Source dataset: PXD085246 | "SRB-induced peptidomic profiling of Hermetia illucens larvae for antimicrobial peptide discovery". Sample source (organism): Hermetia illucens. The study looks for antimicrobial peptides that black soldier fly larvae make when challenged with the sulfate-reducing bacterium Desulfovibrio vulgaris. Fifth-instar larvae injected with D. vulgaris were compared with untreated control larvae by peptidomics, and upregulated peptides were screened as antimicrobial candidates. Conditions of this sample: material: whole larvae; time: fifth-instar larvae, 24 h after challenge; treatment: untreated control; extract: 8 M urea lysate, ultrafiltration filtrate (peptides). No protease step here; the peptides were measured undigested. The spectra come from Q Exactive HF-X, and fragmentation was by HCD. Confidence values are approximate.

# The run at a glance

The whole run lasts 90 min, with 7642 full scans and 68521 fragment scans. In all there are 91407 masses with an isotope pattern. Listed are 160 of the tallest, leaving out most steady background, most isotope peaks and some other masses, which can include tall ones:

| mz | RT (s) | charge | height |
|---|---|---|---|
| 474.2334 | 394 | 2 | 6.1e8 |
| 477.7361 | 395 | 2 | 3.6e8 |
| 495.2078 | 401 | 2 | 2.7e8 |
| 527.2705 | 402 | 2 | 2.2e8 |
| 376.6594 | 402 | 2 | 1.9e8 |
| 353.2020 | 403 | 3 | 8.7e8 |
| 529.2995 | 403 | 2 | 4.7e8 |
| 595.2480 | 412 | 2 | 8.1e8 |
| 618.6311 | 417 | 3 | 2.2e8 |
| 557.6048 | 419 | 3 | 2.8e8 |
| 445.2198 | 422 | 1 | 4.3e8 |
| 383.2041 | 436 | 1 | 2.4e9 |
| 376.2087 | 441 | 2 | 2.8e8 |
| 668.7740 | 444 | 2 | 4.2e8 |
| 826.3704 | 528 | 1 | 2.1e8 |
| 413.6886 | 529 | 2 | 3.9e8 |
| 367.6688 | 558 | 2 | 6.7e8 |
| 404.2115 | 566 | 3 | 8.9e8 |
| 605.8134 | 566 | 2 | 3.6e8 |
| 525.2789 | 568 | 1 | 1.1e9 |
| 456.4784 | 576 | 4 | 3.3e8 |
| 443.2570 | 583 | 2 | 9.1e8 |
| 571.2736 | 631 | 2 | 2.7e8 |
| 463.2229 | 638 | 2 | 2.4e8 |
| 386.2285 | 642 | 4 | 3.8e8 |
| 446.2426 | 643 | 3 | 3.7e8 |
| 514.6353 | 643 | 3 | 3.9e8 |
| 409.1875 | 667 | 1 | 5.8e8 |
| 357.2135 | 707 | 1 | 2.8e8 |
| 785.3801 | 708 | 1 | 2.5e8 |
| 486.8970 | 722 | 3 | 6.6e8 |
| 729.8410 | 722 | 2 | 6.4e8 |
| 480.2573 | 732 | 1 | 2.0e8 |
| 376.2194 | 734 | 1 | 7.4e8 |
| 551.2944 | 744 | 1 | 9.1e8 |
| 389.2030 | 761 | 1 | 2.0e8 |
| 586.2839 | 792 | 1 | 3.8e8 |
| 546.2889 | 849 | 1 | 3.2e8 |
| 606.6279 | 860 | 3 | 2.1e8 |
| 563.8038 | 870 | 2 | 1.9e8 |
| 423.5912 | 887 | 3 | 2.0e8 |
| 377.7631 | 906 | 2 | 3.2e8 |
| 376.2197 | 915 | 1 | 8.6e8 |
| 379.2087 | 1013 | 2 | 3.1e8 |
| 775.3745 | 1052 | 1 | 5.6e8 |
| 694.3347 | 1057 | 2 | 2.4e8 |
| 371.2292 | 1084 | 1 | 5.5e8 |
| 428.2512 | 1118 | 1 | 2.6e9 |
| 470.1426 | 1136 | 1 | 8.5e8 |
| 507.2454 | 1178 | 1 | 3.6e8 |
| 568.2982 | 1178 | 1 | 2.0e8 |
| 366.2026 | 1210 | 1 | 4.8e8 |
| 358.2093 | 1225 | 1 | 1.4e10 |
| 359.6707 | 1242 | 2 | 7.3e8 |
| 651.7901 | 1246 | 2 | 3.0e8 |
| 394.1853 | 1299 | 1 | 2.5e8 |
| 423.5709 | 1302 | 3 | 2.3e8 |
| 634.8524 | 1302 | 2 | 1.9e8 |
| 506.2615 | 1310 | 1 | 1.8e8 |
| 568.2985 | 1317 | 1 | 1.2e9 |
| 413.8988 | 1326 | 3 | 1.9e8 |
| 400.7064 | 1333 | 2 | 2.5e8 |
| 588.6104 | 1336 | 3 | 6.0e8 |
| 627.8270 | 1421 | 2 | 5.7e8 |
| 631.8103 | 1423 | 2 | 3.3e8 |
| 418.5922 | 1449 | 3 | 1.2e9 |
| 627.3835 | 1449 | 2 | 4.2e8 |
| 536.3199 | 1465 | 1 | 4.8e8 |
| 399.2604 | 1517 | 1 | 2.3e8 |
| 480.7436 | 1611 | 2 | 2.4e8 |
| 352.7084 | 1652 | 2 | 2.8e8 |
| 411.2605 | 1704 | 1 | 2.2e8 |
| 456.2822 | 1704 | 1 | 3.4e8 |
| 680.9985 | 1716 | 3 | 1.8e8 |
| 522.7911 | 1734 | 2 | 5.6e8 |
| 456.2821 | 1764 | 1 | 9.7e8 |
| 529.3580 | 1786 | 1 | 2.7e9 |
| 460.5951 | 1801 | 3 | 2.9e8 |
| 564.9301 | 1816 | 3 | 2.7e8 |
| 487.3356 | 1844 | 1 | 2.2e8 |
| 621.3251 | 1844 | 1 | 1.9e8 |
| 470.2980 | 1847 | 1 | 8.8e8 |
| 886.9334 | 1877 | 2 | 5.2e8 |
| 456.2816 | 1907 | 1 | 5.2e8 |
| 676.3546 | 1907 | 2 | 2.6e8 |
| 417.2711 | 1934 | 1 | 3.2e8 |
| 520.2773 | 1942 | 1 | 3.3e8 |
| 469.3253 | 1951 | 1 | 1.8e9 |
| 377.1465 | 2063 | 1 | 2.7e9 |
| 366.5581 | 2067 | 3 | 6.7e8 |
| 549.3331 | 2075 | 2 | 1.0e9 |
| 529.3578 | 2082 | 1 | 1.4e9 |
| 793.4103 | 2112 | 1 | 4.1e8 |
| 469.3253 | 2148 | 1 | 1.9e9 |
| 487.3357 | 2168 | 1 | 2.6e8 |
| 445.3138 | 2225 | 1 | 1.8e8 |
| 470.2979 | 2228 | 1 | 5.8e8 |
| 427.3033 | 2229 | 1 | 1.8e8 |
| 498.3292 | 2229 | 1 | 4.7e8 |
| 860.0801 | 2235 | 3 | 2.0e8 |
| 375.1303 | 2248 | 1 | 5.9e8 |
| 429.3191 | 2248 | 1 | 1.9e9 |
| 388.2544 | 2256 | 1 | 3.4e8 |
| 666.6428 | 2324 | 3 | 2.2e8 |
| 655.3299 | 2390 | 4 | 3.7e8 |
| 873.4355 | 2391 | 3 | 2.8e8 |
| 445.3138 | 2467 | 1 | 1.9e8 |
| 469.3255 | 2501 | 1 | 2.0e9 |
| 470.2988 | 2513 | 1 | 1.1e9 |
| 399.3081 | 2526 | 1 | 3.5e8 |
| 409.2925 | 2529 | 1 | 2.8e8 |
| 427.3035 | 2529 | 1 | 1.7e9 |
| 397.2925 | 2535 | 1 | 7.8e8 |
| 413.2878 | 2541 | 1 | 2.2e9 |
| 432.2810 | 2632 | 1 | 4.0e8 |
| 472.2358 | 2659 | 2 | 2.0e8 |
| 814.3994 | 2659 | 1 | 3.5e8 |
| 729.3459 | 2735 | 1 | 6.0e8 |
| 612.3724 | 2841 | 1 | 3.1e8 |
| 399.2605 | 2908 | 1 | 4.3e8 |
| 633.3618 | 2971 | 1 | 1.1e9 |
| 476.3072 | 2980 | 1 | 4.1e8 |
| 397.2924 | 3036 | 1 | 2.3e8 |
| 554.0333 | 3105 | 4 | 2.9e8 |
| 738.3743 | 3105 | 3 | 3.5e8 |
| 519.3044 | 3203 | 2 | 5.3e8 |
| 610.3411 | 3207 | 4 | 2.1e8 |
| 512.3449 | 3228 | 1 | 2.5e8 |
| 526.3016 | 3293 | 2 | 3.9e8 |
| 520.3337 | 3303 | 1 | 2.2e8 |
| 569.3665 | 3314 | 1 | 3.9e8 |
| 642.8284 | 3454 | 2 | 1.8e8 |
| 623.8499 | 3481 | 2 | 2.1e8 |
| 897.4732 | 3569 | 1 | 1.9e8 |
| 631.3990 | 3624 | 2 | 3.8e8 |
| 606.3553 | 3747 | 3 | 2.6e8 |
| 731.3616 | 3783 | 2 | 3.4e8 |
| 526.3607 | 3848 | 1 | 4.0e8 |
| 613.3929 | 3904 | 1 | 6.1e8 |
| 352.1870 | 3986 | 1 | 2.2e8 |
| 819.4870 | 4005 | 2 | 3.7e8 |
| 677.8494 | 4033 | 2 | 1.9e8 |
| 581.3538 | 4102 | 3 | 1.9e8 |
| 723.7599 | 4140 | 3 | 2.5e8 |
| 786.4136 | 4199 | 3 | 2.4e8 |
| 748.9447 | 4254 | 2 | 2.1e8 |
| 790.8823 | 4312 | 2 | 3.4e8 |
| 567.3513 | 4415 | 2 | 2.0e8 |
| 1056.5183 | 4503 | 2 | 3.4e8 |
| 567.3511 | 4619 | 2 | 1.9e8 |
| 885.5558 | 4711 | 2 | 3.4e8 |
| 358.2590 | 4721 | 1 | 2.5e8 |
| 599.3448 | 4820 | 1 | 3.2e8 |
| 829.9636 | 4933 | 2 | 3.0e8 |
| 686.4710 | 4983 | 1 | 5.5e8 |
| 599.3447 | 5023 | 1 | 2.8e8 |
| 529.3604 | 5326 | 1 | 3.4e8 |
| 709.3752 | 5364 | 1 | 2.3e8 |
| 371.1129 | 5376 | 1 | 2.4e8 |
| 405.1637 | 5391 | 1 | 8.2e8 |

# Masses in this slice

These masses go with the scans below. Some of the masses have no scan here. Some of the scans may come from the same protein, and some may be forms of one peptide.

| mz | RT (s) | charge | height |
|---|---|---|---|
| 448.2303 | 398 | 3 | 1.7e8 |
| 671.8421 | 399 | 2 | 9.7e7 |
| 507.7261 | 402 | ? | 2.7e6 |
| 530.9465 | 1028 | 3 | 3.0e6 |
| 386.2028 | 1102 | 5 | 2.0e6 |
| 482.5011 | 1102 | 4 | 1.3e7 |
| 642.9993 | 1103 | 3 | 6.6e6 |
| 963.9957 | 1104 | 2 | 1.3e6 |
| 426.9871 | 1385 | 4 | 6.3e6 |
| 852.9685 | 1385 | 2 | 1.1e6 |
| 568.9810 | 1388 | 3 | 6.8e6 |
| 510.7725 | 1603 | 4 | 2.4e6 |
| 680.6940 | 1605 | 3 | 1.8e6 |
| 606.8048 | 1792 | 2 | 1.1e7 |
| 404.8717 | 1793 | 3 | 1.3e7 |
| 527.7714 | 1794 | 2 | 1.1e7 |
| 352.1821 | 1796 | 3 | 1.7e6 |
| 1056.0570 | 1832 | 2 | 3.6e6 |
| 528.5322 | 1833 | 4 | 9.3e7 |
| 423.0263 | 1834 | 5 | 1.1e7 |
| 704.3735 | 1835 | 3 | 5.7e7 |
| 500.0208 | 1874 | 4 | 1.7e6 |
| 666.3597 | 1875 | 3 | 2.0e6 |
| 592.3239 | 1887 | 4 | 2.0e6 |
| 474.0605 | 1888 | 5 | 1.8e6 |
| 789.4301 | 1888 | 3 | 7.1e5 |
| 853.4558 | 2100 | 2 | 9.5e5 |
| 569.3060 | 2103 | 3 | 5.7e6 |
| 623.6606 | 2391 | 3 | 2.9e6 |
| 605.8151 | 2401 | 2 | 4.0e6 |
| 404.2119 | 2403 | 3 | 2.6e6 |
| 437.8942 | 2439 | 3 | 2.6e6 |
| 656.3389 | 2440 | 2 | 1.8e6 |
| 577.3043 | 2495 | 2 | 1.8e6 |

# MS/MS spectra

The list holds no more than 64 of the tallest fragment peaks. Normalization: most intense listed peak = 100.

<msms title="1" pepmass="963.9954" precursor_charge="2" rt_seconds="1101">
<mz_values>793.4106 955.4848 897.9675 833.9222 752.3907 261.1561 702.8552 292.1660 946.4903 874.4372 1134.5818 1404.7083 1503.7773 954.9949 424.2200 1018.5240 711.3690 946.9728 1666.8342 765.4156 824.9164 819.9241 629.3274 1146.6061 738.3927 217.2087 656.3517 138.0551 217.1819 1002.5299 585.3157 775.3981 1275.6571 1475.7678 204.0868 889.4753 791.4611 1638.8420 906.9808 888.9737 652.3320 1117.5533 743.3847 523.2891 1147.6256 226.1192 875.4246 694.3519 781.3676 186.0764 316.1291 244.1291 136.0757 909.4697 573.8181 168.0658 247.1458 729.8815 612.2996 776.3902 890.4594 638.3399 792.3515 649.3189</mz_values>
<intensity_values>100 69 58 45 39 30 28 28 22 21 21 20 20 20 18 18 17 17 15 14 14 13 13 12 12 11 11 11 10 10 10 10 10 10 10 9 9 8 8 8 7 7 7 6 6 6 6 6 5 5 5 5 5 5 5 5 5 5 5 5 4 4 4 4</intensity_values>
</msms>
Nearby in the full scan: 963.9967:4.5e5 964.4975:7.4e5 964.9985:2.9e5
Peak labels: y2 +KN at 261.1561 | y3 +Y at 424.2200 | y4 +V at 523.2891 | y5 +E at 652.3320 | y6 +E at 781.3676 | y7 +K at 909.4697 | y9 +PQ at 1134.5818 | b2 +EW at 316.1291 | b4 +IR at 585.3157 | b5 +A at 656.3517 | b6 +H at 793.4106 | b7 +P at 890.4594 | b8 +Q at 1018.5240 | b9 +K at 1146.6061 | b9++ at 573.8181 | b10 +E at 1275.6571 | b10++ at 638.3399 | b11 +E at 1404.7083 | b11++ at 702.8552 | b12 +V at 1503.7773 | b12++ at 752.3907 | b13 +Y at 1666.8342 | b13++ at 833.9222 | b14++ +K at 897.9675 | y2-NH3 at 244.1291 | y9-NH3 at 1117.5533 | b6-H2O at 775.3981 | b6-NH3 at 776.3902 | b10-H2O++ at 629.3274 | b12-H2O++ at 743.3847 | b13-H2O++ at 824.9164 | b14-H2O++ at 888.9737 | a6 at 765.4156 | a13 at 1638.8420 | p-H2O++ at 954.9949 | p-NH3++ at 955.4848 | int PQ at 226.1192 | int YK at 292.1660 | int PQKEE at 612.2996 | int PQKEEV at 711.3690 | immonium Y at 136.0757 | b14-H2O++ M+1 at 889.4753
Likeliest peptide: EWIRAHPQKEEVYKN, probability 0.99

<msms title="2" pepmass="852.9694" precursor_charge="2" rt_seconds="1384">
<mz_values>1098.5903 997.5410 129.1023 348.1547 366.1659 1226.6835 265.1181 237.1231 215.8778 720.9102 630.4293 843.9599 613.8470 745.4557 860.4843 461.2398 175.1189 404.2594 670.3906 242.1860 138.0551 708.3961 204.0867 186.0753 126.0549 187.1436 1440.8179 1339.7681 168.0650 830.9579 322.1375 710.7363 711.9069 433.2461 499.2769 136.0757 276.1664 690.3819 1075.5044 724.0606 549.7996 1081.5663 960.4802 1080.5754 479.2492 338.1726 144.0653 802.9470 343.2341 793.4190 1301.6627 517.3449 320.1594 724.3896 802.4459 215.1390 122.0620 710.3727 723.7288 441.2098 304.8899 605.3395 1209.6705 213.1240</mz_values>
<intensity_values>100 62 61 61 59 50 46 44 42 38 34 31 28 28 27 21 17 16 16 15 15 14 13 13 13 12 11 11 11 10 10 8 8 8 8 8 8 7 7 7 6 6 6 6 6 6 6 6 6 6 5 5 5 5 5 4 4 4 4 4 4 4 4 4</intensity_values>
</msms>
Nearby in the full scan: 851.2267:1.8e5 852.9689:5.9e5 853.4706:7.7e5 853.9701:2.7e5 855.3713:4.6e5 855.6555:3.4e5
Peak labels: y1 +R at 175.1189 | y2 +T at 276.1664 | y3 +K at 404.2594 | y4 +I at 517.3449 | y5 +L at 630.4293 | y6 +D at 745.4557 | y7 +D at 860.4843 | y8 +H at 997.5410 | y8++ at 499.2769 | y9 +T at 1098.5903 | y9++ at 549.7996 | y10 +K at 1226.6835 | y10++ at 613.8470 | y11 +I at 1339.7681 | y11++ at 670.3906 | y12 +T at 1440.8179 | y12++ at 720.9102 | y13++ +Y at 802.4459 | b2 +TY at 265.1181 | b3 +T at 366.1659 | b4 +I at 479.2492 | b6 +KT at 708.3961 | b8 +HD at 960.4802 | b9 +D at 1075.5044 | b11 +LI at 1301.6627 | y9-H2O at 1080.5754 | y9-NH3 at 1081.5663 | y12-H2O++ at 711.9069 | b3-H2O at 348.1547 | b4-H2O at 461.2398 | b6-H2O at 690.3819 | a2 at 237.1231 | a3 at 338.1726 | p-H2O++ at 843.9599 | int TI-CO at 187.1436 | int TI at 215.1390 | int IK at 242.1860 | int TIK at 343.2341 | immonium Y at 136.0757 | y13++ M+1 at 802.9470
Likeliest peptide: TYTIKTHDDLIKTR, probability 0.99

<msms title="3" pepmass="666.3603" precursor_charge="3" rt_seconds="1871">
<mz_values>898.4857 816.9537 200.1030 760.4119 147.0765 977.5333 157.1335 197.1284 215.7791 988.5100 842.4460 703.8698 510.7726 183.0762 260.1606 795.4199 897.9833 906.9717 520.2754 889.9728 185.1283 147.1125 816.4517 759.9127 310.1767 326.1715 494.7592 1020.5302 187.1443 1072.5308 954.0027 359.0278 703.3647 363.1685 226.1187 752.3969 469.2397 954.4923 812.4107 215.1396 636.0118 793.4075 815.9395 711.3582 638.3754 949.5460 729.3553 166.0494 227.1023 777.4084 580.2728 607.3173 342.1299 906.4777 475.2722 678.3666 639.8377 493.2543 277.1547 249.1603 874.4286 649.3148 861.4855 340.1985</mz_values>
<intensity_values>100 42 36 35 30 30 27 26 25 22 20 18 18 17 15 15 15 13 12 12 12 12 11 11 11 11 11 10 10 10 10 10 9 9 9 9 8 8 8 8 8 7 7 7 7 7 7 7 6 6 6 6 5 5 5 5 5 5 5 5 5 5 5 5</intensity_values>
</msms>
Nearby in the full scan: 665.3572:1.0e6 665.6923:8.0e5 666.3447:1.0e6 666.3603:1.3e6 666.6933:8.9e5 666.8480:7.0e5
Peak labels: y1 +K at 147.1125 | y2 +Y at 310.1767 | y6 at 795.4199 | y8 +PQ at 1020.5302 | y8++ at 510.7726 | y13++ at 842.4460 | y14++ +E at 906.9717 | b2 +AL at 185.1283 | b8 at 977.5333 | y2-NH3++ at 147.0765 | y4-H2O at 520.2754 | y5-H2O at 649.3148 | y6-H2O at 777.4084 | y14-H2O++ at 897.9833 | y15-H2O++ at 954.4923 | b6-NH3 at 752.3969 | a2 at 157.1335
Likeliest peptide: ALEWIRAHPQKEEVYK, probability 0.90

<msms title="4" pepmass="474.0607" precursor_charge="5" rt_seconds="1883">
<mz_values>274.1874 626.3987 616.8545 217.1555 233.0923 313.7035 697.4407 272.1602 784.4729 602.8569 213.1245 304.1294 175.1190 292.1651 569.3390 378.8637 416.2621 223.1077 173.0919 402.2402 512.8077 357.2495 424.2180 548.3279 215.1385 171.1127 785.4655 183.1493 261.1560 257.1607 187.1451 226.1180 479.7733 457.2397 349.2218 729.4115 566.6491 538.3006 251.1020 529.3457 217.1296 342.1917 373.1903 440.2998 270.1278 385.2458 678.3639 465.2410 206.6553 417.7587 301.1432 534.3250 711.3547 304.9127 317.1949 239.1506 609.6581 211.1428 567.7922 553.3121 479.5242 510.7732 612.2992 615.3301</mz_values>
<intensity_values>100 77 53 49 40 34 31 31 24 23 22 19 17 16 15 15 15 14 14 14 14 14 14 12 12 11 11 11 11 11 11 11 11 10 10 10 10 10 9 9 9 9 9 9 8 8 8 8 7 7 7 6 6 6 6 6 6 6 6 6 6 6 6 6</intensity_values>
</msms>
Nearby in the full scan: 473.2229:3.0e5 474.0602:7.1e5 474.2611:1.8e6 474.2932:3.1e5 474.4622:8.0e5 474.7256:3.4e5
Peak labels: y2 +KN at 261.1560 | y3 +Y at 424.2180 | y9++ at 567.7922 | y9+++ at 378.8637 | b4 at 440.2998 | b5 +E at 569.3390 | b8++ +WIR at 512.8077 | b9++ +A at 548.3279 | b10++ +H at 616.8545 | b12++ +PQ at 729.4115 | b15+++ +KEE at 615.3301 | b2-NH3 at 239.1506
Likeliest peptide: VRALEWIRAHPQKEEVYKN, probability 0.99

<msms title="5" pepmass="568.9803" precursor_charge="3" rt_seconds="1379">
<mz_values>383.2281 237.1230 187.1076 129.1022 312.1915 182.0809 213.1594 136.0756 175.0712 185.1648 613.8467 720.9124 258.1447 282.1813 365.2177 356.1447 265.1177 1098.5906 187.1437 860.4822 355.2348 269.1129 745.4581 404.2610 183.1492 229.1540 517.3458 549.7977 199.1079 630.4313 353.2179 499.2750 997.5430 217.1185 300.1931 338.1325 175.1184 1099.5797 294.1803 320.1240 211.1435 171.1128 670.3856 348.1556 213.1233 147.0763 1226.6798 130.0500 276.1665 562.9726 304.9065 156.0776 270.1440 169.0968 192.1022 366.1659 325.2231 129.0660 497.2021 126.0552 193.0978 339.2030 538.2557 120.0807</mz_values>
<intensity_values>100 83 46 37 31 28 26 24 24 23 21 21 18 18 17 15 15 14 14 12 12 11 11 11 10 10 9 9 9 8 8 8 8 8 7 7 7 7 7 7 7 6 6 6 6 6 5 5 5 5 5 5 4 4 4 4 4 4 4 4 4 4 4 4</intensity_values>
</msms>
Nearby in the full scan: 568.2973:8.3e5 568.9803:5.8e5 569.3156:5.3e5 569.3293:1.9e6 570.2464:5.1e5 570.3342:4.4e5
Same neutral mass as scan 2, in a different charge state and at about the same time. Shared peaks include scan 2's y8, y8++, y9, y9++, y10, y10++, y11++ and y12++.
Peak labels: y1 +R at 175.1184 | y2 +T at 276.1665 | y3 +K at 404.2610 | y4 +I at 517.3458 | y5 +L at 630.4313 | y6 +D at 745.4581 | y7 +D at 860.4822 | y8 +H at 997.5430 | y8++ at 499.2750 | y9 +T at 1098.5906 | y9++ at 549.7977 | y10 +K at 1226.6798 | y10++ at 613.8467 | y11++ +I at 670.3856 | y12++ +T at 720.9124 | b2 +TY at 265.1177 | b3 +T at 366.1659 | b9++ at 538.2557 | b3-H2O at 348.1556 | a2 at 237.1230 | p-H2O+++ at 562.9726 | immonium Y at 136.0756
Likeliest peptide: TYTIKTHDDLIKTR, probability 0.99

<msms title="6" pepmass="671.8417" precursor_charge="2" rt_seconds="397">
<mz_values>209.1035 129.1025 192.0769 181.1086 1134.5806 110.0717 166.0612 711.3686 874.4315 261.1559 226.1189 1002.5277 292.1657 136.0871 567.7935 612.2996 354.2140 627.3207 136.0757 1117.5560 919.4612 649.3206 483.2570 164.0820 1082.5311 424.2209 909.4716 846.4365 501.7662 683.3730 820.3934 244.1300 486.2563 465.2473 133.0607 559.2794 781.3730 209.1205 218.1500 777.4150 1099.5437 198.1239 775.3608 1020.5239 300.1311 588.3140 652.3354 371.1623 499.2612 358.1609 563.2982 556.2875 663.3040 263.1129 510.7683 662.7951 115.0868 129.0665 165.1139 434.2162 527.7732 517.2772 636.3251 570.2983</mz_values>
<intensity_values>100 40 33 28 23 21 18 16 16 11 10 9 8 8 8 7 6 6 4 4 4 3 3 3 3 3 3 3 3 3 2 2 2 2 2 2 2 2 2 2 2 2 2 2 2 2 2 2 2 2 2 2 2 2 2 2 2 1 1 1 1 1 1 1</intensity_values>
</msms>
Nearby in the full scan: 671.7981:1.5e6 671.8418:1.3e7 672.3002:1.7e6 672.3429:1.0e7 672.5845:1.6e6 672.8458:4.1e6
Relative to scan 1, the neutral mass is about 584.31 Da lighter. Shared peaks include that scan's y2, y3, y5, y6, y7 and y9. Shifted by that mass: that scan's b6 to 209.1035 (b2 here), b8 to 434.2162 (b4 here), b11 to 820.3934 (b7 here), b12 to 919.4612 (b8 here), b13 to 1082.5311 (b9 here).
Peak labels: y1 +N at 133.0607 | y2 +K at 261.1559 | y3 +Y at 424.2209 | y5 +EV at 652.3354 | y6 +E at 781.3730 | y7 +K at 909.4716 | y9 +PQ at 1134.5806 | y9++ at 567.7935 | y10++ +H at 636.3251 | b2 +AH at 209.1035 | b4 +PQ at 434.2162 | b7 +KEE at 820.3934 | b8 +V at 919.4612 | b9 +Y at 1082.5311 | y2-NH3 at 244.1300 | y9-NH3 at 1117.5560 | y9-NH3++ at 559.2794 | y10-H2O++ at 627.3207 | a2 at 181.1086 | int PQ-CO at 198.1239 | int PQ at 226.1189 | int YK at 292.1657 | int PQK at 354.2140 | int EEV at 358.1609 | int PQKE at 483.2570 | int KEEV at 486.2563 | int PQKEE at 612.2996 | int PQKEEV at 711.3686 | immonium H at 110.0717 | immonium Y at 136.0757
Likeliest peptide: AHPQKEEVYKN, probability 0.99

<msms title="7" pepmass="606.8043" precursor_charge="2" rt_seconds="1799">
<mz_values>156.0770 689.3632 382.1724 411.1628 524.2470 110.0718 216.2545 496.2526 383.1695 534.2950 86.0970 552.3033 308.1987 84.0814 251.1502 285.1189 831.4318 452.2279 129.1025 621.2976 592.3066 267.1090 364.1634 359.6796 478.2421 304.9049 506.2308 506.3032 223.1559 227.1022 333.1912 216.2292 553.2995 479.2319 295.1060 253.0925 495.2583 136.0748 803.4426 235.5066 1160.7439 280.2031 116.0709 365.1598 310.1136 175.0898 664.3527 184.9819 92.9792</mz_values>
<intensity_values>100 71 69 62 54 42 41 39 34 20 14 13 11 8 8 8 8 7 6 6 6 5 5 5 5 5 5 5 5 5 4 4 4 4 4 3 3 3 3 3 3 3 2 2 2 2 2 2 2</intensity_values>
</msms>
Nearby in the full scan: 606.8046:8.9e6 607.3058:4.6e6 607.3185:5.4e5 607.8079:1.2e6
Peak labels: y1 +H at 156.0770 | y2 +E at 285.1189 | y3 +P at 382.1724 | y4 +I at 495.2583 | y5 +P at 592.3066 | y6 +P at 689.3632 | b4 at 411.1628 | b5 +I at 524.2470 | b6 +P at 621.2976 | b7++ +P at 359.6796 | b8 +I at 831.4318 | y2-H2O at 267.1090 | y3-H2O at 364.1634 | b5-H2O at 506.2308 | a4 at 383.1695 | a5 at 496.2526 | a8 at 803.4426 | int HI-CO at 223.1559 | int PE at 227.1022 | int HI at 251.1502 | int DH at 253.0925 | int IPP at 308.1987 | int GDH at 310.1136 | int PPIPE at 534.2950 | immonium L/I at 86.0970 | immonium H at 110.0718
Likeliest peptide: TGDHIPPIPEH, probability 0.99

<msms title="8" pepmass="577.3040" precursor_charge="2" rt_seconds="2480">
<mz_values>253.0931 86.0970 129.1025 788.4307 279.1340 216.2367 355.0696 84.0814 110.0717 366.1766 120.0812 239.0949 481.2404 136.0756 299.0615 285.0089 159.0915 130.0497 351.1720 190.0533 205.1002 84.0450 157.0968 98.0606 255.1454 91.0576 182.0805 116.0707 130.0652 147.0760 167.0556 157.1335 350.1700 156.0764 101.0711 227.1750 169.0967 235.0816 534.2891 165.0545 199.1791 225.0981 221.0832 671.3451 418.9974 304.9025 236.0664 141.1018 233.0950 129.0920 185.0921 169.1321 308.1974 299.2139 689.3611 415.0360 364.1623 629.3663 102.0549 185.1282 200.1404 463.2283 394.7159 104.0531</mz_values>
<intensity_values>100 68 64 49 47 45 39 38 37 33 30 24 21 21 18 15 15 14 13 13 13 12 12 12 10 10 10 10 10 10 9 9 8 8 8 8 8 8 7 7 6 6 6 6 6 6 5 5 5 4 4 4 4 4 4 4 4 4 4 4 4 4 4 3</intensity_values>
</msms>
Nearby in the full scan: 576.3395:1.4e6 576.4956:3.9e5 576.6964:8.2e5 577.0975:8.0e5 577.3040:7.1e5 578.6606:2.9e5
Peak labels: y2 +HV at 255.1454 | y4 +PE at 481.2404 | y7 +PPI at 788.4307 | y7++ at 394.7159 | b2 +DH at 253.0931 | b3 +I at 366.1766 | b4 +P at 463.2283 | b2-H2O at 235.0816 | a2 at 225.0981 | int IPP at 308.1974 | int PEH at 364.1623 | int PPIPE at 534.2891 | immonium E-H2O at 84.0450 | immonium L/I at 86.0970 | immonium E at 102.0549 | immonium H at 110.0717
Likeliest peptide: DHIPPIPEHV, probability 0.65

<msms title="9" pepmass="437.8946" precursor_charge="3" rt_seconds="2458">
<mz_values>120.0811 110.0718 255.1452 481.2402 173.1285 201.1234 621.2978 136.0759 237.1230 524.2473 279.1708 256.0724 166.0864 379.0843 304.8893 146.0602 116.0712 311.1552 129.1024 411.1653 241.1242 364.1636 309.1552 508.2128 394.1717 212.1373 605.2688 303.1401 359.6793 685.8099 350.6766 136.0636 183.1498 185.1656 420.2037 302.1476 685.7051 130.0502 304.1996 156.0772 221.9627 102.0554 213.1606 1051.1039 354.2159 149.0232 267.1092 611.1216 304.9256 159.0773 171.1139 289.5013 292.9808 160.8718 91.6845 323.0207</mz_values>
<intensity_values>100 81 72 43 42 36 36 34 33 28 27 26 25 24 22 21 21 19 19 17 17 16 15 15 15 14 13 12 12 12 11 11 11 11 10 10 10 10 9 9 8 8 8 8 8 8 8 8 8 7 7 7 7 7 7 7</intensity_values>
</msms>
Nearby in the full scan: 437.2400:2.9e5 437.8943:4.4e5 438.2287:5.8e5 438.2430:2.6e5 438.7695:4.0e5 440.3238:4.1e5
Relative to scan 7, the neutral mass is about 99.07 Da heavier. Shared peaks include that scan's b4, b5, b6 and b7++. Shifted by that mass: that scan's y1 to 255.1452 (y2 here), y3 to 481.2402 (y4 here).
Peak labels: y2 +HV at 255.1452 | y4 +PE at 481.2402 | y4++ at 241.1242 | b2 +TG at 159.0773 | b4 +DH at 411.1653 | b5 +I at 524.2473 | b6 +P at 621.2978 | b6++ at 311.1552 | b7++ +P at 359.6793 | b6-H2O++ at 302.1476 | b7-H2O++ at 350.6766 | int PEH at 364.1636 | immonium E at 102.0554 | immonium H at 110.0718
Likeliest peptide: TGDHIPPIPEHV, probability 0.99

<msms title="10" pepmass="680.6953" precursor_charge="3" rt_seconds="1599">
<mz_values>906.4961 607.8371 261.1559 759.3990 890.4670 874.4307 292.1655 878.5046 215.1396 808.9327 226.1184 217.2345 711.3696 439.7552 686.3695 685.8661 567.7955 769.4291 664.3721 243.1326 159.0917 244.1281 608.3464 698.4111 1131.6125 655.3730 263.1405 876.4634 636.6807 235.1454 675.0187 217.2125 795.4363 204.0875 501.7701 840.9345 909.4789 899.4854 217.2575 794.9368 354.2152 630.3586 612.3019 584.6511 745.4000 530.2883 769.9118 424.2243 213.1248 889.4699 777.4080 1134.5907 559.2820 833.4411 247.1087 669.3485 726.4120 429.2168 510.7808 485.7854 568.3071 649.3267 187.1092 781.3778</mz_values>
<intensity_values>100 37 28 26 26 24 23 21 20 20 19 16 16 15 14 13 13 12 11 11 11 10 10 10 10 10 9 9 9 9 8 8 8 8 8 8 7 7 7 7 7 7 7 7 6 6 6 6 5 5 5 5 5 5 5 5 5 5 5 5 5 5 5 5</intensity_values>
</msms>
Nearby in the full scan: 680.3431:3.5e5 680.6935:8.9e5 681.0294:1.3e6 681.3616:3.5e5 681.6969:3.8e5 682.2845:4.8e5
Relative to scan 1, the neutral mass is about 113.09 Da heavier. Recurring here: scan 1's y2, y3, y6, y7 and y9. Moved by the same mass: scan 1's b2 to 429.2168 (b3 here), b4 to 698.4111 (b5 here), b5 to 769.4291 (b6 here), b6 to 906.4961 (b7 here), b8 to 1131.6125 (b9 here).
Peak labels: y2 +KN at 261.1559 | y3 +Y at 424.2243 | y6 +EEV at 781.3778 | y7 +K at 909.4789 | y9 +PQ at 1134.5907 | y9++ at 567.7955 | y14++ at 899.4854 | b2 +LE at 243.1326 | b3 +W at 429.2168 | b5 +IR at 698.4111 | b6 +A at 769.4291 | b7 +H at 906.4961 | b9 +PQ at 1131.6125 | b10++ +K at 630.3586 | b12++ +EE at 759.3990 | b13++ +V at 808.9327 | b14++ +Y at 890.4670 | y2-NH3 at 244.1281 | y9-NH3++ at 559.2820 | b7-NH3 at 889.4699 | b11-H2O++ at 685.8661 | b11-NH3++ at 686.3695 | a2 at 215.1396 | a7 at 878.5046 | p-NH3+++ at 675.0187 | int PQ at 226.1184 | int VY-CO at 235.1454 | int VY at 263.1405 | int YK at 292.1655 | int PQK at 354.2152 | int PQKEE at 612.3019 | int PQKEEV at 711.3696 | immonium W at 159.0917
Likeliest peptide: LEWIRAHPQKEEVYKN, probability 0.99

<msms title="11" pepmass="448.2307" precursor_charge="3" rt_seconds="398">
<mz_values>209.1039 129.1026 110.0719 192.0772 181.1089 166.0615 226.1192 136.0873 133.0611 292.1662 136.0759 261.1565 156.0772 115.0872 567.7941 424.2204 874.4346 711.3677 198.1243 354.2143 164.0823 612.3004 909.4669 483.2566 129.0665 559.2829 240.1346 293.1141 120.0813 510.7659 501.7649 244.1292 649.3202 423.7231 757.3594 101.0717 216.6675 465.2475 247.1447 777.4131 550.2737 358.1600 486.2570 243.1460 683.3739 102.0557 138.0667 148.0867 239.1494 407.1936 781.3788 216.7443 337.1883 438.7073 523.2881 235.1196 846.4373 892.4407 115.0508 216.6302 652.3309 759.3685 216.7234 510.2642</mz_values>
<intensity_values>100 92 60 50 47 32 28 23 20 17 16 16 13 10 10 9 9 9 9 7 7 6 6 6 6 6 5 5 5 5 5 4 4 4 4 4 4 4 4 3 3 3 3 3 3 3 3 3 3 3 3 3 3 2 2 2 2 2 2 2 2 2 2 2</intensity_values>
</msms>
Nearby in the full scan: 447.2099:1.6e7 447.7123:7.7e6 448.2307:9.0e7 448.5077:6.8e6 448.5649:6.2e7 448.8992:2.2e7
The same neutral mass as scan 6, at another charge and at about the same time. Shared peaks include scan 6's b2, y1, y2, y3, y5, y6, y7 and y9++.
Peak labels: y1 +N at 133.0611 | y2 +K at 261.1565 | y3 +Y at 424.2204 | y4 +V at 523.2881 | y5 +E at 652.3309 | y6 +E at 781.3788 | y7 +K at 909.4669 | y9++ +PQ at 567.7941 | b2 +AH at 209.1039 | y1-H2O at 115.0508 | y2-H2O at 243.1460 | y2-NH3 at 244.1292 | y3-NH3 at 407.1936 | y7-NH3 at 892.4407 | y8-H2O++ at 510.2642 | y9-NH3++ at 559.2829 | a2 at 181.1089 | int PQ-CO at 198.1243 | int PQ at 226.1192 | int HP at 235.1196 | int YK at 292.1662 | int PQK at 354.2143 | int EEV at 358.1600 | int PQKE at 483.2566 | int KEEV at 486.2570 | int PQKEE at 612.3004 | int PQKEEV at 711.3677 | immonium Q at 101.0717 | immonium E at 102.0557 | immonium H at 110.0719 | immonium Y at 136.0759
Likeliest peptide: AHPQKEEVYKN, probability 0.99

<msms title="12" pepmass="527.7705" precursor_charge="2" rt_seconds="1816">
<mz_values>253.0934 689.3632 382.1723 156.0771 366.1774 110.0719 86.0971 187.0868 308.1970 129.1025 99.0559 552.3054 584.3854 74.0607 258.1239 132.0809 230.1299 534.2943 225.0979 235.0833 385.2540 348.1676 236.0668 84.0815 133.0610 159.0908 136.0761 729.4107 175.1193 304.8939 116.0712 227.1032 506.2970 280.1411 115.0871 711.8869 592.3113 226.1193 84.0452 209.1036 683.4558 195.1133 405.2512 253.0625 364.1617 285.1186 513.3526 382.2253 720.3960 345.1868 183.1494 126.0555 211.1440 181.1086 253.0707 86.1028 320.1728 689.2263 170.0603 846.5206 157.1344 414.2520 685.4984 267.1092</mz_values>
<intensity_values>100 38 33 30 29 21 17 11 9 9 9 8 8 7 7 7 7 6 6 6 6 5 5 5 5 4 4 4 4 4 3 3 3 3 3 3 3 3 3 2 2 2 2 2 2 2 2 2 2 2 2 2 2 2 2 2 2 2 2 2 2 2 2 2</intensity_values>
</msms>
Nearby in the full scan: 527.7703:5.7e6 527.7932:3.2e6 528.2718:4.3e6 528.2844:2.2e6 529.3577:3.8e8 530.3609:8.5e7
Compared with scan 7, this peptide measures about 158.07 Da lighter. The peaks in common include that scan's y1, y2, y3, y5 and y6. Moved by the same mass: that scan's b4 to 253.0934 (b2 here), b5 to 366.1774 (b3 here).
Peak labels: y1 +H at 156.0771 | y2 +E at 285.1186 | y3 +P at 382.1723 | y5 +PI at 592.3113 | y6 +P at 689.3632 | y6++ at 345.1868 | b2 +DH at 253.0934 | b3 +I at 366.1774 | y2-H2O at 267.1092 | y3-H2O at 364.1617 | b2-H2O at 235.0833 | b3-H2O at 348.1676 | a2 at 225.0979 | int IP-CO at 183.1494 | int PP at 195.1133 | int IP at 211.1440 | int PE at 227.1032 | int IPP at 308.1970 | int PPIP at 405.2512 | int PPIPE at 534.2943 | immonium E-H2O at 84.0452 | immonium L/I at 86.0971 | immonium H at 110.0719
Likeliest peptide: DHIPPIPEH, probability 0.95
Probable co-eluting peptide: AWIAAHPQKEEYVAKPLR (4+), giving y1 at 175.1193 | b2 at 258.1239 | y3 at 385.2540 | y4 at 513.3526 | y5 at 584.3854 | y6 at 683.4558 | y7 at 846.5206

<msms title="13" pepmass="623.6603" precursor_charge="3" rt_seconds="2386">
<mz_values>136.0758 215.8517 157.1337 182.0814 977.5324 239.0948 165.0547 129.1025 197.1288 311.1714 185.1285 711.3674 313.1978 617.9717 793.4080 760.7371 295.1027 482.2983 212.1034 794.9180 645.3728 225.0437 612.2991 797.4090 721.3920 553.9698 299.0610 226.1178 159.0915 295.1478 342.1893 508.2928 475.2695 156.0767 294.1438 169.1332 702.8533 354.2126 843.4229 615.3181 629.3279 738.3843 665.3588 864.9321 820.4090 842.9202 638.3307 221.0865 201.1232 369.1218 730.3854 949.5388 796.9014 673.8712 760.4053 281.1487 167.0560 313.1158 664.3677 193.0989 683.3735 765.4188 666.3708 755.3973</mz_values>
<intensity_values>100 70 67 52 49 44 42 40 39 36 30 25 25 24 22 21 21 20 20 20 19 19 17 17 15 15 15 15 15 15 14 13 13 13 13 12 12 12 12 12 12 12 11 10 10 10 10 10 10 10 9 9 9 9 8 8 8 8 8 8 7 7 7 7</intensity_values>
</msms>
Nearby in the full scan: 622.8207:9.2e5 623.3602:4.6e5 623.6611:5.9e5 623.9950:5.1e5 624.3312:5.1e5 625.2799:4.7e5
Against scan 3, this peptide measures about 128.10 Da lighter. Shared peaks include that scan's b2 and b8. Shifted by that mass, divided by the ion's charge: scan 3's y2 to 182.0814 (y1 here), y14++ to 842.9202 (y13++ here).
Peak labels: y1 +Y at 182.0814 | y2 +V at 281.1487 | y13++ at 842.9202 | b2 +AL at 185.1285 | b8 at 977.5324 | b12++ at 730.3854 | b13++ +E at 794.9180 | b12-H2O++ at 721.3920 | a2 at 157.1337 | a8 at 949.5388 | int PQK at 354.2126 | int PQKEE at 612.2991 | int PQKEEV at 711.3674 | immonium Y at 136.0758 | immonium W at 159.0915 | y13++ M+1 at 843.4229
Likeliest peptide: ALEWIRAHPQKEEVY, probability 0.90

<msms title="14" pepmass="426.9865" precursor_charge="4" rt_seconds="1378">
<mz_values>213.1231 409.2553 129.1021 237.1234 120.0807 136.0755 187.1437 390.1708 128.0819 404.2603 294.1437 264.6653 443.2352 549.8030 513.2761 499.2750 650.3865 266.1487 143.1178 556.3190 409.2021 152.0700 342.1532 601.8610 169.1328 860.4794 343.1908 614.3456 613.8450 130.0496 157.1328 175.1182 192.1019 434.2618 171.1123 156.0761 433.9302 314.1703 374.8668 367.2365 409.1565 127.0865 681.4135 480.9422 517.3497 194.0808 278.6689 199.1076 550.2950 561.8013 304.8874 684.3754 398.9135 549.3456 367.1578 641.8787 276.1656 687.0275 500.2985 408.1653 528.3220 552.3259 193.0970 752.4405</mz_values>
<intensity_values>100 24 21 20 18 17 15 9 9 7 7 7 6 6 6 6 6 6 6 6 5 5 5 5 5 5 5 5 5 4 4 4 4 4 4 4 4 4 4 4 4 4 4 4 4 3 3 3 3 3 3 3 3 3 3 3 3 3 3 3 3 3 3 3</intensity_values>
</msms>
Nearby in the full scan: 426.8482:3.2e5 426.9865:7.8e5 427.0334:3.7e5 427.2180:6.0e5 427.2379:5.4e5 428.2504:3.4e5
The same neutral mass as scan 5, at another charge and at about the same time. Shared peaks include that scan's y1, y2, y3, y7, y8++ and y10++.
Peak labels: y1 +R at 175.1182 | y2 +T at 276.1656 | y3 +K at 404.2603 | y7 at 860.4794 | y8++ +H at 499.2750 | y10++ +KT at 613.8450 | y12+++ +TI at 480.9422 | a2 at 237.1234 | immonium Y at 136.0755 | y10++ M+1 at 614.3456
Likeliest peptide: TYTIKTHDDLIKTR, probability 0.99

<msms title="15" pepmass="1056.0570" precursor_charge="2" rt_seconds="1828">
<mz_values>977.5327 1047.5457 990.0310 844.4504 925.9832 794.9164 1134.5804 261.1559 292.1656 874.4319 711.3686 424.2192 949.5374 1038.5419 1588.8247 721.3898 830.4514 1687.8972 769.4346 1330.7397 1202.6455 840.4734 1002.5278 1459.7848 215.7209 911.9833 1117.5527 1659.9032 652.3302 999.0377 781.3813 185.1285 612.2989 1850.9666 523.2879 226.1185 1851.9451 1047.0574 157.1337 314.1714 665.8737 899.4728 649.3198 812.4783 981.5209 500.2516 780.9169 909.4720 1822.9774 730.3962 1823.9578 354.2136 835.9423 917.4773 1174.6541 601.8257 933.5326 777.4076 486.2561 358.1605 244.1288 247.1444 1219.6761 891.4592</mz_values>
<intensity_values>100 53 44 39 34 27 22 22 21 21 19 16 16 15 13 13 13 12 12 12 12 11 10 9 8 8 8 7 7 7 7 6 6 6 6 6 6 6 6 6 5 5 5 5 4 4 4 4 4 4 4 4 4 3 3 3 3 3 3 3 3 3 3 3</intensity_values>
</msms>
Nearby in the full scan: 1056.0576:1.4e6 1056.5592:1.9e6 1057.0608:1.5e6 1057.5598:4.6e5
Against scan 10, this peptide measures about 71.04 Da heavier. The peaks in common include that scan's y2, y3, y6, y7, y9 and y14++. Moved by the same mass: that scan's b2 to 314.1714 (b3 here), b3 to 500.2516 (b4 here), b5 to 769.4346 (b6 here), b6 to 840.4734 (b7 here), b7 to 977.5327 (b8 here).
Peak labels: y2 +KN at 261.1559 | y3 +Y at 424.2192 | y4 +V at 523.2879 | y5 +E at 652.3302 | y6 +E at 781.3813 | y7 +K at 909.4720 | y9 +PQ at 1134.5804 | y14++ at 899.4728 | b2 +AL at 185.1285 | b3 +E at 314.1714 | b4 +W at 500.2516 | b6 +IR at 769.4346 | b7 +A at 840.4734 | b8 +H at 977.5327 | b10 +PQ at 1202.6455 | b10++ at 601.8257 | b11 +K at 1330.7397 | b11++ at 665.8737 | b12 +E at 1459.7848 | b12++ at 730.3962 | b13 +E at 1588.8247 | b13++ at 794.9164 | b14 +V at 1687.8972 | b14++ at 844.4504 | b15 +Y at 1850.9666 | b15++ at 925.9832 | b16++ +K at 990.0310 | y2-NH3 at 244.1288 | y7-H2O at 891.4592 | y9-NH3 at 1117.5527 | b12-H2O++ at 721.3898 | b14-NH3++ at 835.9423 | b15-NH3++ at 917.4773 | b16-NH3++ at 981.5209 | a2 at 157.1337 | a7 at 812.4783 | a8 at 949.5374 | a10 at 1174.6541 | a14 at 1659.9032 | p-H2O++ at 1047.0574 | p-NH3++ at 1047.5457 | int PQ at 226.1185 | int YK at 292.1656 | int PQK at 354.2136 | int EEV at 358.1605 | int KEEV at 486.2561 | int PQKEE at 612.2989 | int PQKEEV at 711.3686
Likeliest peptide: ALEWIRAHPQKEEVYKN, probability 0.99

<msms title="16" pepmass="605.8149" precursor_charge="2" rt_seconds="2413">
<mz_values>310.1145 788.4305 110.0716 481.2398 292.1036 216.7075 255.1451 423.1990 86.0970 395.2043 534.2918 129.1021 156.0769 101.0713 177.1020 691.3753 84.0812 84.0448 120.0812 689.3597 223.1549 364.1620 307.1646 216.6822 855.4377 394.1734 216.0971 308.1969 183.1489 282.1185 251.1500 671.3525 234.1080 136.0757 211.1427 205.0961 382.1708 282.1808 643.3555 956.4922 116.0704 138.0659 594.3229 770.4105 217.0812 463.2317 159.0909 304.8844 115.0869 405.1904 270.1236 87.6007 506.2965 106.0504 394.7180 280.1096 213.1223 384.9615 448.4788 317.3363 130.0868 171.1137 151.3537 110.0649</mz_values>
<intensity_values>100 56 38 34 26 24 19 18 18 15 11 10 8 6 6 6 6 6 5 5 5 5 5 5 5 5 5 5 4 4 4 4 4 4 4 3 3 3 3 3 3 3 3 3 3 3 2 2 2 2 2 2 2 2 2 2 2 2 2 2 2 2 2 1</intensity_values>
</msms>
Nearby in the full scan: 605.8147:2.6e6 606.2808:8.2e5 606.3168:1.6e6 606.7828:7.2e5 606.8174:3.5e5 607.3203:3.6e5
Against scan 9, this peptide measures about 101.05 Da lighter. Recurring here: scan 9's y2 and y4. Shifted by that mass: that scan's b4 to 310.1145 (b3 here), b5 to 423.1990 (b4 here).
Peak labels: y2 +HV at 255.1451 | y4 +PE at 481.2398 | y5 +I at 594.3229 | y6 +P at 691.3753 | y7 +P at 788.4305 | y7++ at 394.7180 | b3 +GDH at 310.1145 | b4 +I at 423.1990 | b9 at 956.4922 | y4-H2O at 463.2317 | b3-H2O at 292.1036 | b4-H2O at 405.1904 | a3 at 282.1185 | a4 at 395.2043 | int IP-CO at 183.1489 | int IP at 211.1427 | int HI-CO at 223.1549 | int HI at 251.1500 | int IPP at 308.1969 | int PEH at 364.1620 | int PPIPE at 534.2918 | int PPIPEH at 671.3525 | immonium E-H2O at 84.0448 | immonium L/I at 86.0970 | immonium H at 110.0716
Likeliest peptide: GDHIPPIPEHV, probability 0.98

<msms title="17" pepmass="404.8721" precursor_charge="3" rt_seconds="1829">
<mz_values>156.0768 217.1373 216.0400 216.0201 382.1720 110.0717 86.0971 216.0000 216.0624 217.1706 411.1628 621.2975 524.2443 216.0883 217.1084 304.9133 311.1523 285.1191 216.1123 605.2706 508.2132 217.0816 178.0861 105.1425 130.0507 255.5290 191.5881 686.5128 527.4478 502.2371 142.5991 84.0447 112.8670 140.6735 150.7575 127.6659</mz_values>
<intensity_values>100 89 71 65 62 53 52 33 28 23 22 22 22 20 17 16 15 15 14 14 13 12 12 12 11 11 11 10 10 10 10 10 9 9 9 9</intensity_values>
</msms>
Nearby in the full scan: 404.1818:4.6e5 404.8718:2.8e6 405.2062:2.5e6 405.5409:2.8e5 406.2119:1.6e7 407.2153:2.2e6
The same neutral mass as scan 7, in a different charge state. Shared peaks include scan 7's b4, b5, b6, y1, y2 and y3.
Peak labels: y1 +H at 156.0768 | y2 +E at 285.1191 | y3 +P at 382.1720 | y3++ at 191.5881 | b4 at 411.1628 | b5 +I at 524.2443 | b6 +P at 621.2975 | b6++ at 311.1523 | immonium E-H2O at 84.0447 | immonium L/I at 86.0971 | immonium H at 110.0717
Likeliest peptide: TGDHIPPIPEH, probability 0.99

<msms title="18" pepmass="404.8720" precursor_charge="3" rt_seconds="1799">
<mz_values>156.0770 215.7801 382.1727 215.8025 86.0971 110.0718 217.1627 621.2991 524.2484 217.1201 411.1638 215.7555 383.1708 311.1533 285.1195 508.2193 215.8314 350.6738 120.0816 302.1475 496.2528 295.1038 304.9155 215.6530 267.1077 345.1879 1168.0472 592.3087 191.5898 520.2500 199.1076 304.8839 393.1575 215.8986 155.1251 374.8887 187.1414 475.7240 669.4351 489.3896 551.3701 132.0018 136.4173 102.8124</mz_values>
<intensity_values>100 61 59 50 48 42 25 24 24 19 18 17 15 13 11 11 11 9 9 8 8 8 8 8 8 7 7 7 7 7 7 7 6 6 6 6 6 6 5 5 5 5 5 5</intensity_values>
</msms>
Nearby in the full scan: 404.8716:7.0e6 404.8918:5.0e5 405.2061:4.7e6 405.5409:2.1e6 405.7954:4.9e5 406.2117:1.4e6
Same neutral mass as scan 7, at another charge and at about the same time. Shared peaks include that scan's b4, b5, b6, y1, y2, y3 and y5.
Peak labels: y1 +H at 156.0770 | y2 +E at 285.1195 | y3 +P at 382.1727 | y3++ at 191.5898 | y5 +PI at 592.3087 | y6++ +P at 345.1879 | b4 at 411.1638 | b5 +I at 524.2484 | b6 +P at 621.2991 | b6++ at 311.1533 | y2-H2O at 267.1077 | b6-H2O++ at 302.1475 | b7-H2O++ at 350.6738 | a4 at 383.1708 | a5 at 496.2528 | immonium L/I at 86.0971 | immonium H at 110.0718
Likeliest peptide: TGDHIPPIPEH, probability 0.99

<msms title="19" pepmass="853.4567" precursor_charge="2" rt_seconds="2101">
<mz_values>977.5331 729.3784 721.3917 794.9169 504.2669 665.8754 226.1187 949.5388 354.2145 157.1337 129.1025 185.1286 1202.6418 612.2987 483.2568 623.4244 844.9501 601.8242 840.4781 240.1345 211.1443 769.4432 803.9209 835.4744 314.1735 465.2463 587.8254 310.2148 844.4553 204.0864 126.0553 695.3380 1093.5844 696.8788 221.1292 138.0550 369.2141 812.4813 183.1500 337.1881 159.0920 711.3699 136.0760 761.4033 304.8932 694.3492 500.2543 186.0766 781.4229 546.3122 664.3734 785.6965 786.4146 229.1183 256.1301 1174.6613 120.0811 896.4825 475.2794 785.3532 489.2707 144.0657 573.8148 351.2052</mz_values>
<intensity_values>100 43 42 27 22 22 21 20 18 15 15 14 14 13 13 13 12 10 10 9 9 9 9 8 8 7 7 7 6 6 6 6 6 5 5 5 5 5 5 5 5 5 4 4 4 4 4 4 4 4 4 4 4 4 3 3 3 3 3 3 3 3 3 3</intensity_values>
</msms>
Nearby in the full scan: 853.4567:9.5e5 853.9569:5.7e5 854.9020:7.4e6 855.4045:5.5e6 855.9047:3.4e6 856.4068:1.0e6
Relative to scan 13, the neutral mass is about 163.06 Da lighter. Shared peaks include scan 13's b2, b8 and b13++. Moved by the same mass, divided by the ion's charge: scan 13's y13++ to 761.4033 (y12++ here).
Peak labels: y4 at 504.2669 | y6 +PQ at 729.3784 | y9 +RAH at 1093.5844 | y11++ +WI at 696.8788 | y12++ +E at 761.4033 | b2 +AL at 185.1286 | b3 +E at 314.1735 | b4 +W at 500.2543 | b6 +IR at 769.4432 | b7 +A at 840.4781 | b8 +H at 977.5331 | b8++ at 489.2707 | b10 +PQ at 1202.6418 | b10++ at 601.8242 | b11++ +K at 665.8754 | b13++ +EE at 794.9169 | y2-H2O at 229.1183 | y6-H2O at 711.3699 | b12-H2O++ at 721.3917 | b13-NH3++ at 786.4146 | a2 at 157.1337 | a7 at 812.4813 | a8 at 949.5388 | p-H2O++ at 844.4553 | p-NH3++ at 844.9501 | int PQ at 226.1187 | int PQK at 354.2145 | int PQKE at 483.2568 | int PQKEE at 612.2987 | immonium W at 159.0920
Likeliest peptide: ALEWIRAHPQKEEV, probability 0.99

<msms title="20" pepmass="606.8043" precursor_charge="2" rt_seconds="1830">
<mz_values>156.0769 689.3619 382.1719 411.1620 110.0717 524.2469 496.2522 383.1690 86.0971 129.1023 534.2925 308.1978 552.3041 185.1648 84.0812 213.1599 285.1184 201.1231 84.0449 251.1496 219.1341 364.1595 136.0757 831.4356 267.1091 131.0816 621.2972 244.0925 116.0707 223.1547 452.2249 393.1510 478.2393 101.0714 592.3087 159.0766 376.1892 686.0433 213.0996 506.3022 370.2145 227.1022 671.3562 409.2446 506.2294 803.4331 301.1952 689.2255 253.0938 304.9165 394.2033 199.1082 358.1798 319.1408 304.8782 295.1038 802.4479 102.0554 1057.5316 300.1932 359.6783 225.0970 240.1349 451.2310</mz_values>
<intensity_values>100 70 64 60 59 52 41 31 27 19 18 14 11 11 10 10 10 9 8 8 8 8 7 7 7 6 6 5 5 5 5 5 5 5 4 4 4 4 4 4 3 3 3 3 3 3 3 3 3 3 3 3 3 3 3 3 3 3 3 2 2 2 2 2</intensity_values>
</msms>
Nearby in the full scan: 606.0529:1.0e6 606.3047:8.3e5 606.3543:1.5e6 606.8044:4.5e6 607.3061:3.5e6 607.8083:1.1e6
Same precursor as scan 7. Shared peaks include scan 7's b6, b7++, b8, y1, y2, y3, y5 and y6.
Peak labels: y1 +H at 156.0769 | y2 +E at 285.1184 | y3 +P at 382.1719 | y5 +PI at 592.3087 | y6 +P at 689.3619 | y7 +I at 802.4479 | b2 +TG at 159.0766 | b4 +DH at 411.1620 | b5 +I at 524.2469 | b6 +P at 621.2972 | b7++ +P at 359.6783 | b8 +I at 831.4356 | b10 +PE at 1057.5316 | y2-H2O at 267.1091 | y3-H2O at 364.1595 | y6-H2O at 671.3562 | b4-H2O at 393.1510 | a2 at 131.0816 | a4 at 383.1690 | a5 at 496.2522 | int PE-CO at 199.1082 | int HI-CO at 223.1547 | int DH-CO at 225.0970 | int PE at 227.1022 | int HI at 251.1496 | int DH at 253.0938 | int IPP at 308.1978 | int PPIPE at 534.2925 | immonium E-H2O at 84.0449 | immonium L/I at 86.0971 | immonium E at 102.0554 | immonium H at 110.0717
Likeliest peptide: TGDHIPPIPEH, probability 0.99

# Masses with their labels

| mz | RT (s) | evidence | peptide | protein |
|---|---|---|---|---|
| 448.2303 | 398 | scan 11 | AHPQKEEVYKN | Uncharacterized protein (A0A7R8UL02) |
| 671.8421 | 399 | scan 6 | AHPQKEEVYKN | Uncharacterized protein (A0A7R8UL02) |
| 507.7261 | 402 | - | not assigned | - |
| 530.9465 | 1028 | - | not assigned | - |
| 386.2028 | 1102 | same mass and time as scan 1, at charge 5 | EWIRAHPQKEEVYKN | Uncharacterized protein (A0A7R8UL02) |
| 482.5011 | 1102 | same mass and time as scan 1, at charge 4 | EWIRAHPQKEEVYKN | Uncharacterized protein (A0A7R8UL02) |
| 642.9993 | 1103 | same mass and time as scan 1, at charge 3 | EWIRAHPQKEEVYKN | Uncharacterized protein (A0A7R8UL02) |
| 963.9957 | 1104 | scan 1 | EWIRAHPQKEEVYKN | Uncharacterized protein (A0A7R8UL02) |
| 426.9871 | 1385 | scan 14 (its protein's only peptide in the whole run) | TYTIKTHDDLIKTR | Uncharacterized protein (A0A7R8UQA8) (rests on one peptide) |
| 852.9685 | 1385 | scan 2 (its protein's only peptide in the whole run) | TYTIKTHDDLIKTR | Uncharacterized protein (A0A7R8UQA8) (rests on one peptide) |
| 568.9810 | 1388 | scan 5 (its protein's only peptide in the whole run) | TYTIKTHDDLIKTR | Uncharacterized protein (A0A7R8UQA8) (rests on one peptide) |
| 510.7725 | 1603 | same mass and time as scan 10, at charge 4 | LEWIRAHPQKEEVYKN | Uncharacterized protein (A0A7R8UL02) |
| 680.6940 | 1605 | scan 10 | LEWIRAHPQKEEVYKN | Uncharacterized protein (A0A7R8UL02) |
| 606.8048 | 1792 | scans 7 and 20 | TGDHIPPIPEH | Uncharacterized protein (A0A7R8UL02) |
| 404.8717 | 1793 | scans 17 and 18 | TGDHIPPIPEH | Uncharacterized protein (A0A7R8UL02) |
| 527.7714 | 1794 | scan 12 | DHIPPIPEH | Uncharacterized protein (A0A7R8UL02) |
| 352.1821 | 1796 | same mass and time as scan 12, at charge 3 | DHIPPIPEH | Uncharacterized protein (A0A7R8UL02) |
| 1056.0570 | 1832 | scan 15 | ALEWIRAHPQKEEVYKN | Uncharacterized protein (A0A7R8UL02) |
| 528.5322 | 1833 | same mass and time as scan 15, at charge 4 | ALEWIRAHPQKEEVYKN | Uncharacterized protein (A0A7R8UL02) |
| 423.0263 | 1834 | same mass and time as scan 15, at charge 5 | ALEWIRAHPQKEEVYKN | Uncharacterized protein (A0A7R8UL02) |
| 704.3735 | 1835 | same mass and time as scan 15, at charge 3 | ALEWIRAHPQKEEVYKN | Uncharacterized protein (A0A7R8UL02) |
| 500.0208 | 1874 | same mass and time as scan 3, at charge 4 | ALEWIRAHPQKEEVYK | Uncharacterized protein (A0A7R8UL02) |
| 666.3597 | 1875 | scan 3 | ALEWIRAHPQKEEVYK | Uncharacterized protein (A0A7R8UL02) |
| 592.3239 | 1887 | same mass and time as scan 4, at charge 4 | VRALEWIRAHPQKEEVYKN | Uncharacterized protein (A0A7R8UL02) |
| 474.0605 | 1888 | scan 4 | VRALEWIRAHPQKEEVYKN | Uncharacterized protein (A0A7R8UL02) |
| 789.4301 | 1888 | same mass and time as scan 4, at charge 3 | VRALEWIRAHPQKEEVYKN | Uncharacterized protein (A0A7R8UL02) |
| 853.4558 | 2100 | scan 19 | ALEWIRAHPQKEEV | Uncharacterized protein (A0A7R8UL02) |
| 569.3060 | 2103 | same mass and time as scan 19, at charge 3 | ALEWIRAHPQKEEV | Uncharacterized protein (A0A7R8UL02) |
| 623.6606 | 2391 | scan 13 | ALEWIRAHPQKEEVY | Uncharacterized protein (A0A7R8UL02) |
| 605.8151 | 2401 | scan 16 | GDHIPPIPEHV | Uncharacterized protein (A0A7R8UL02) |
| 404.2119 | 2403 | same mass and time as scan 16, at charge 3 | GDHIPPIPEHV | Uncharacterized protein (A0A7R8UL02) |
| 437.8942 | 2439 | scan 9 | TGDHIPPIPEHV | Uncharacterized protein (A0A7R8UL02) |
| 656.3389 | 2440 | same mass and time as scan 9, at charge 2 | TGDHIPPIPEHV | Uncharacterized protein (A0A7R8UL02) |
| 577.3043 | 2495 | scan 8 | DHIPPIPEHV (uncertain) | Uncharacterized protein (A0A7R8UL02), if the peptide is right |

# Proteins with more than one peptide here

- Scans 1, 3, 4, 6, 7, 9, 10, 11, 12, 13, 15, 16, 17, 18, 19 and 20: 12 peptides of Uncharacterized protein (HERILL_LOCUS5469, A0A7R8UL02). These scans cover residues 87-117 of its 117 residues. Scan 8 may belong here too.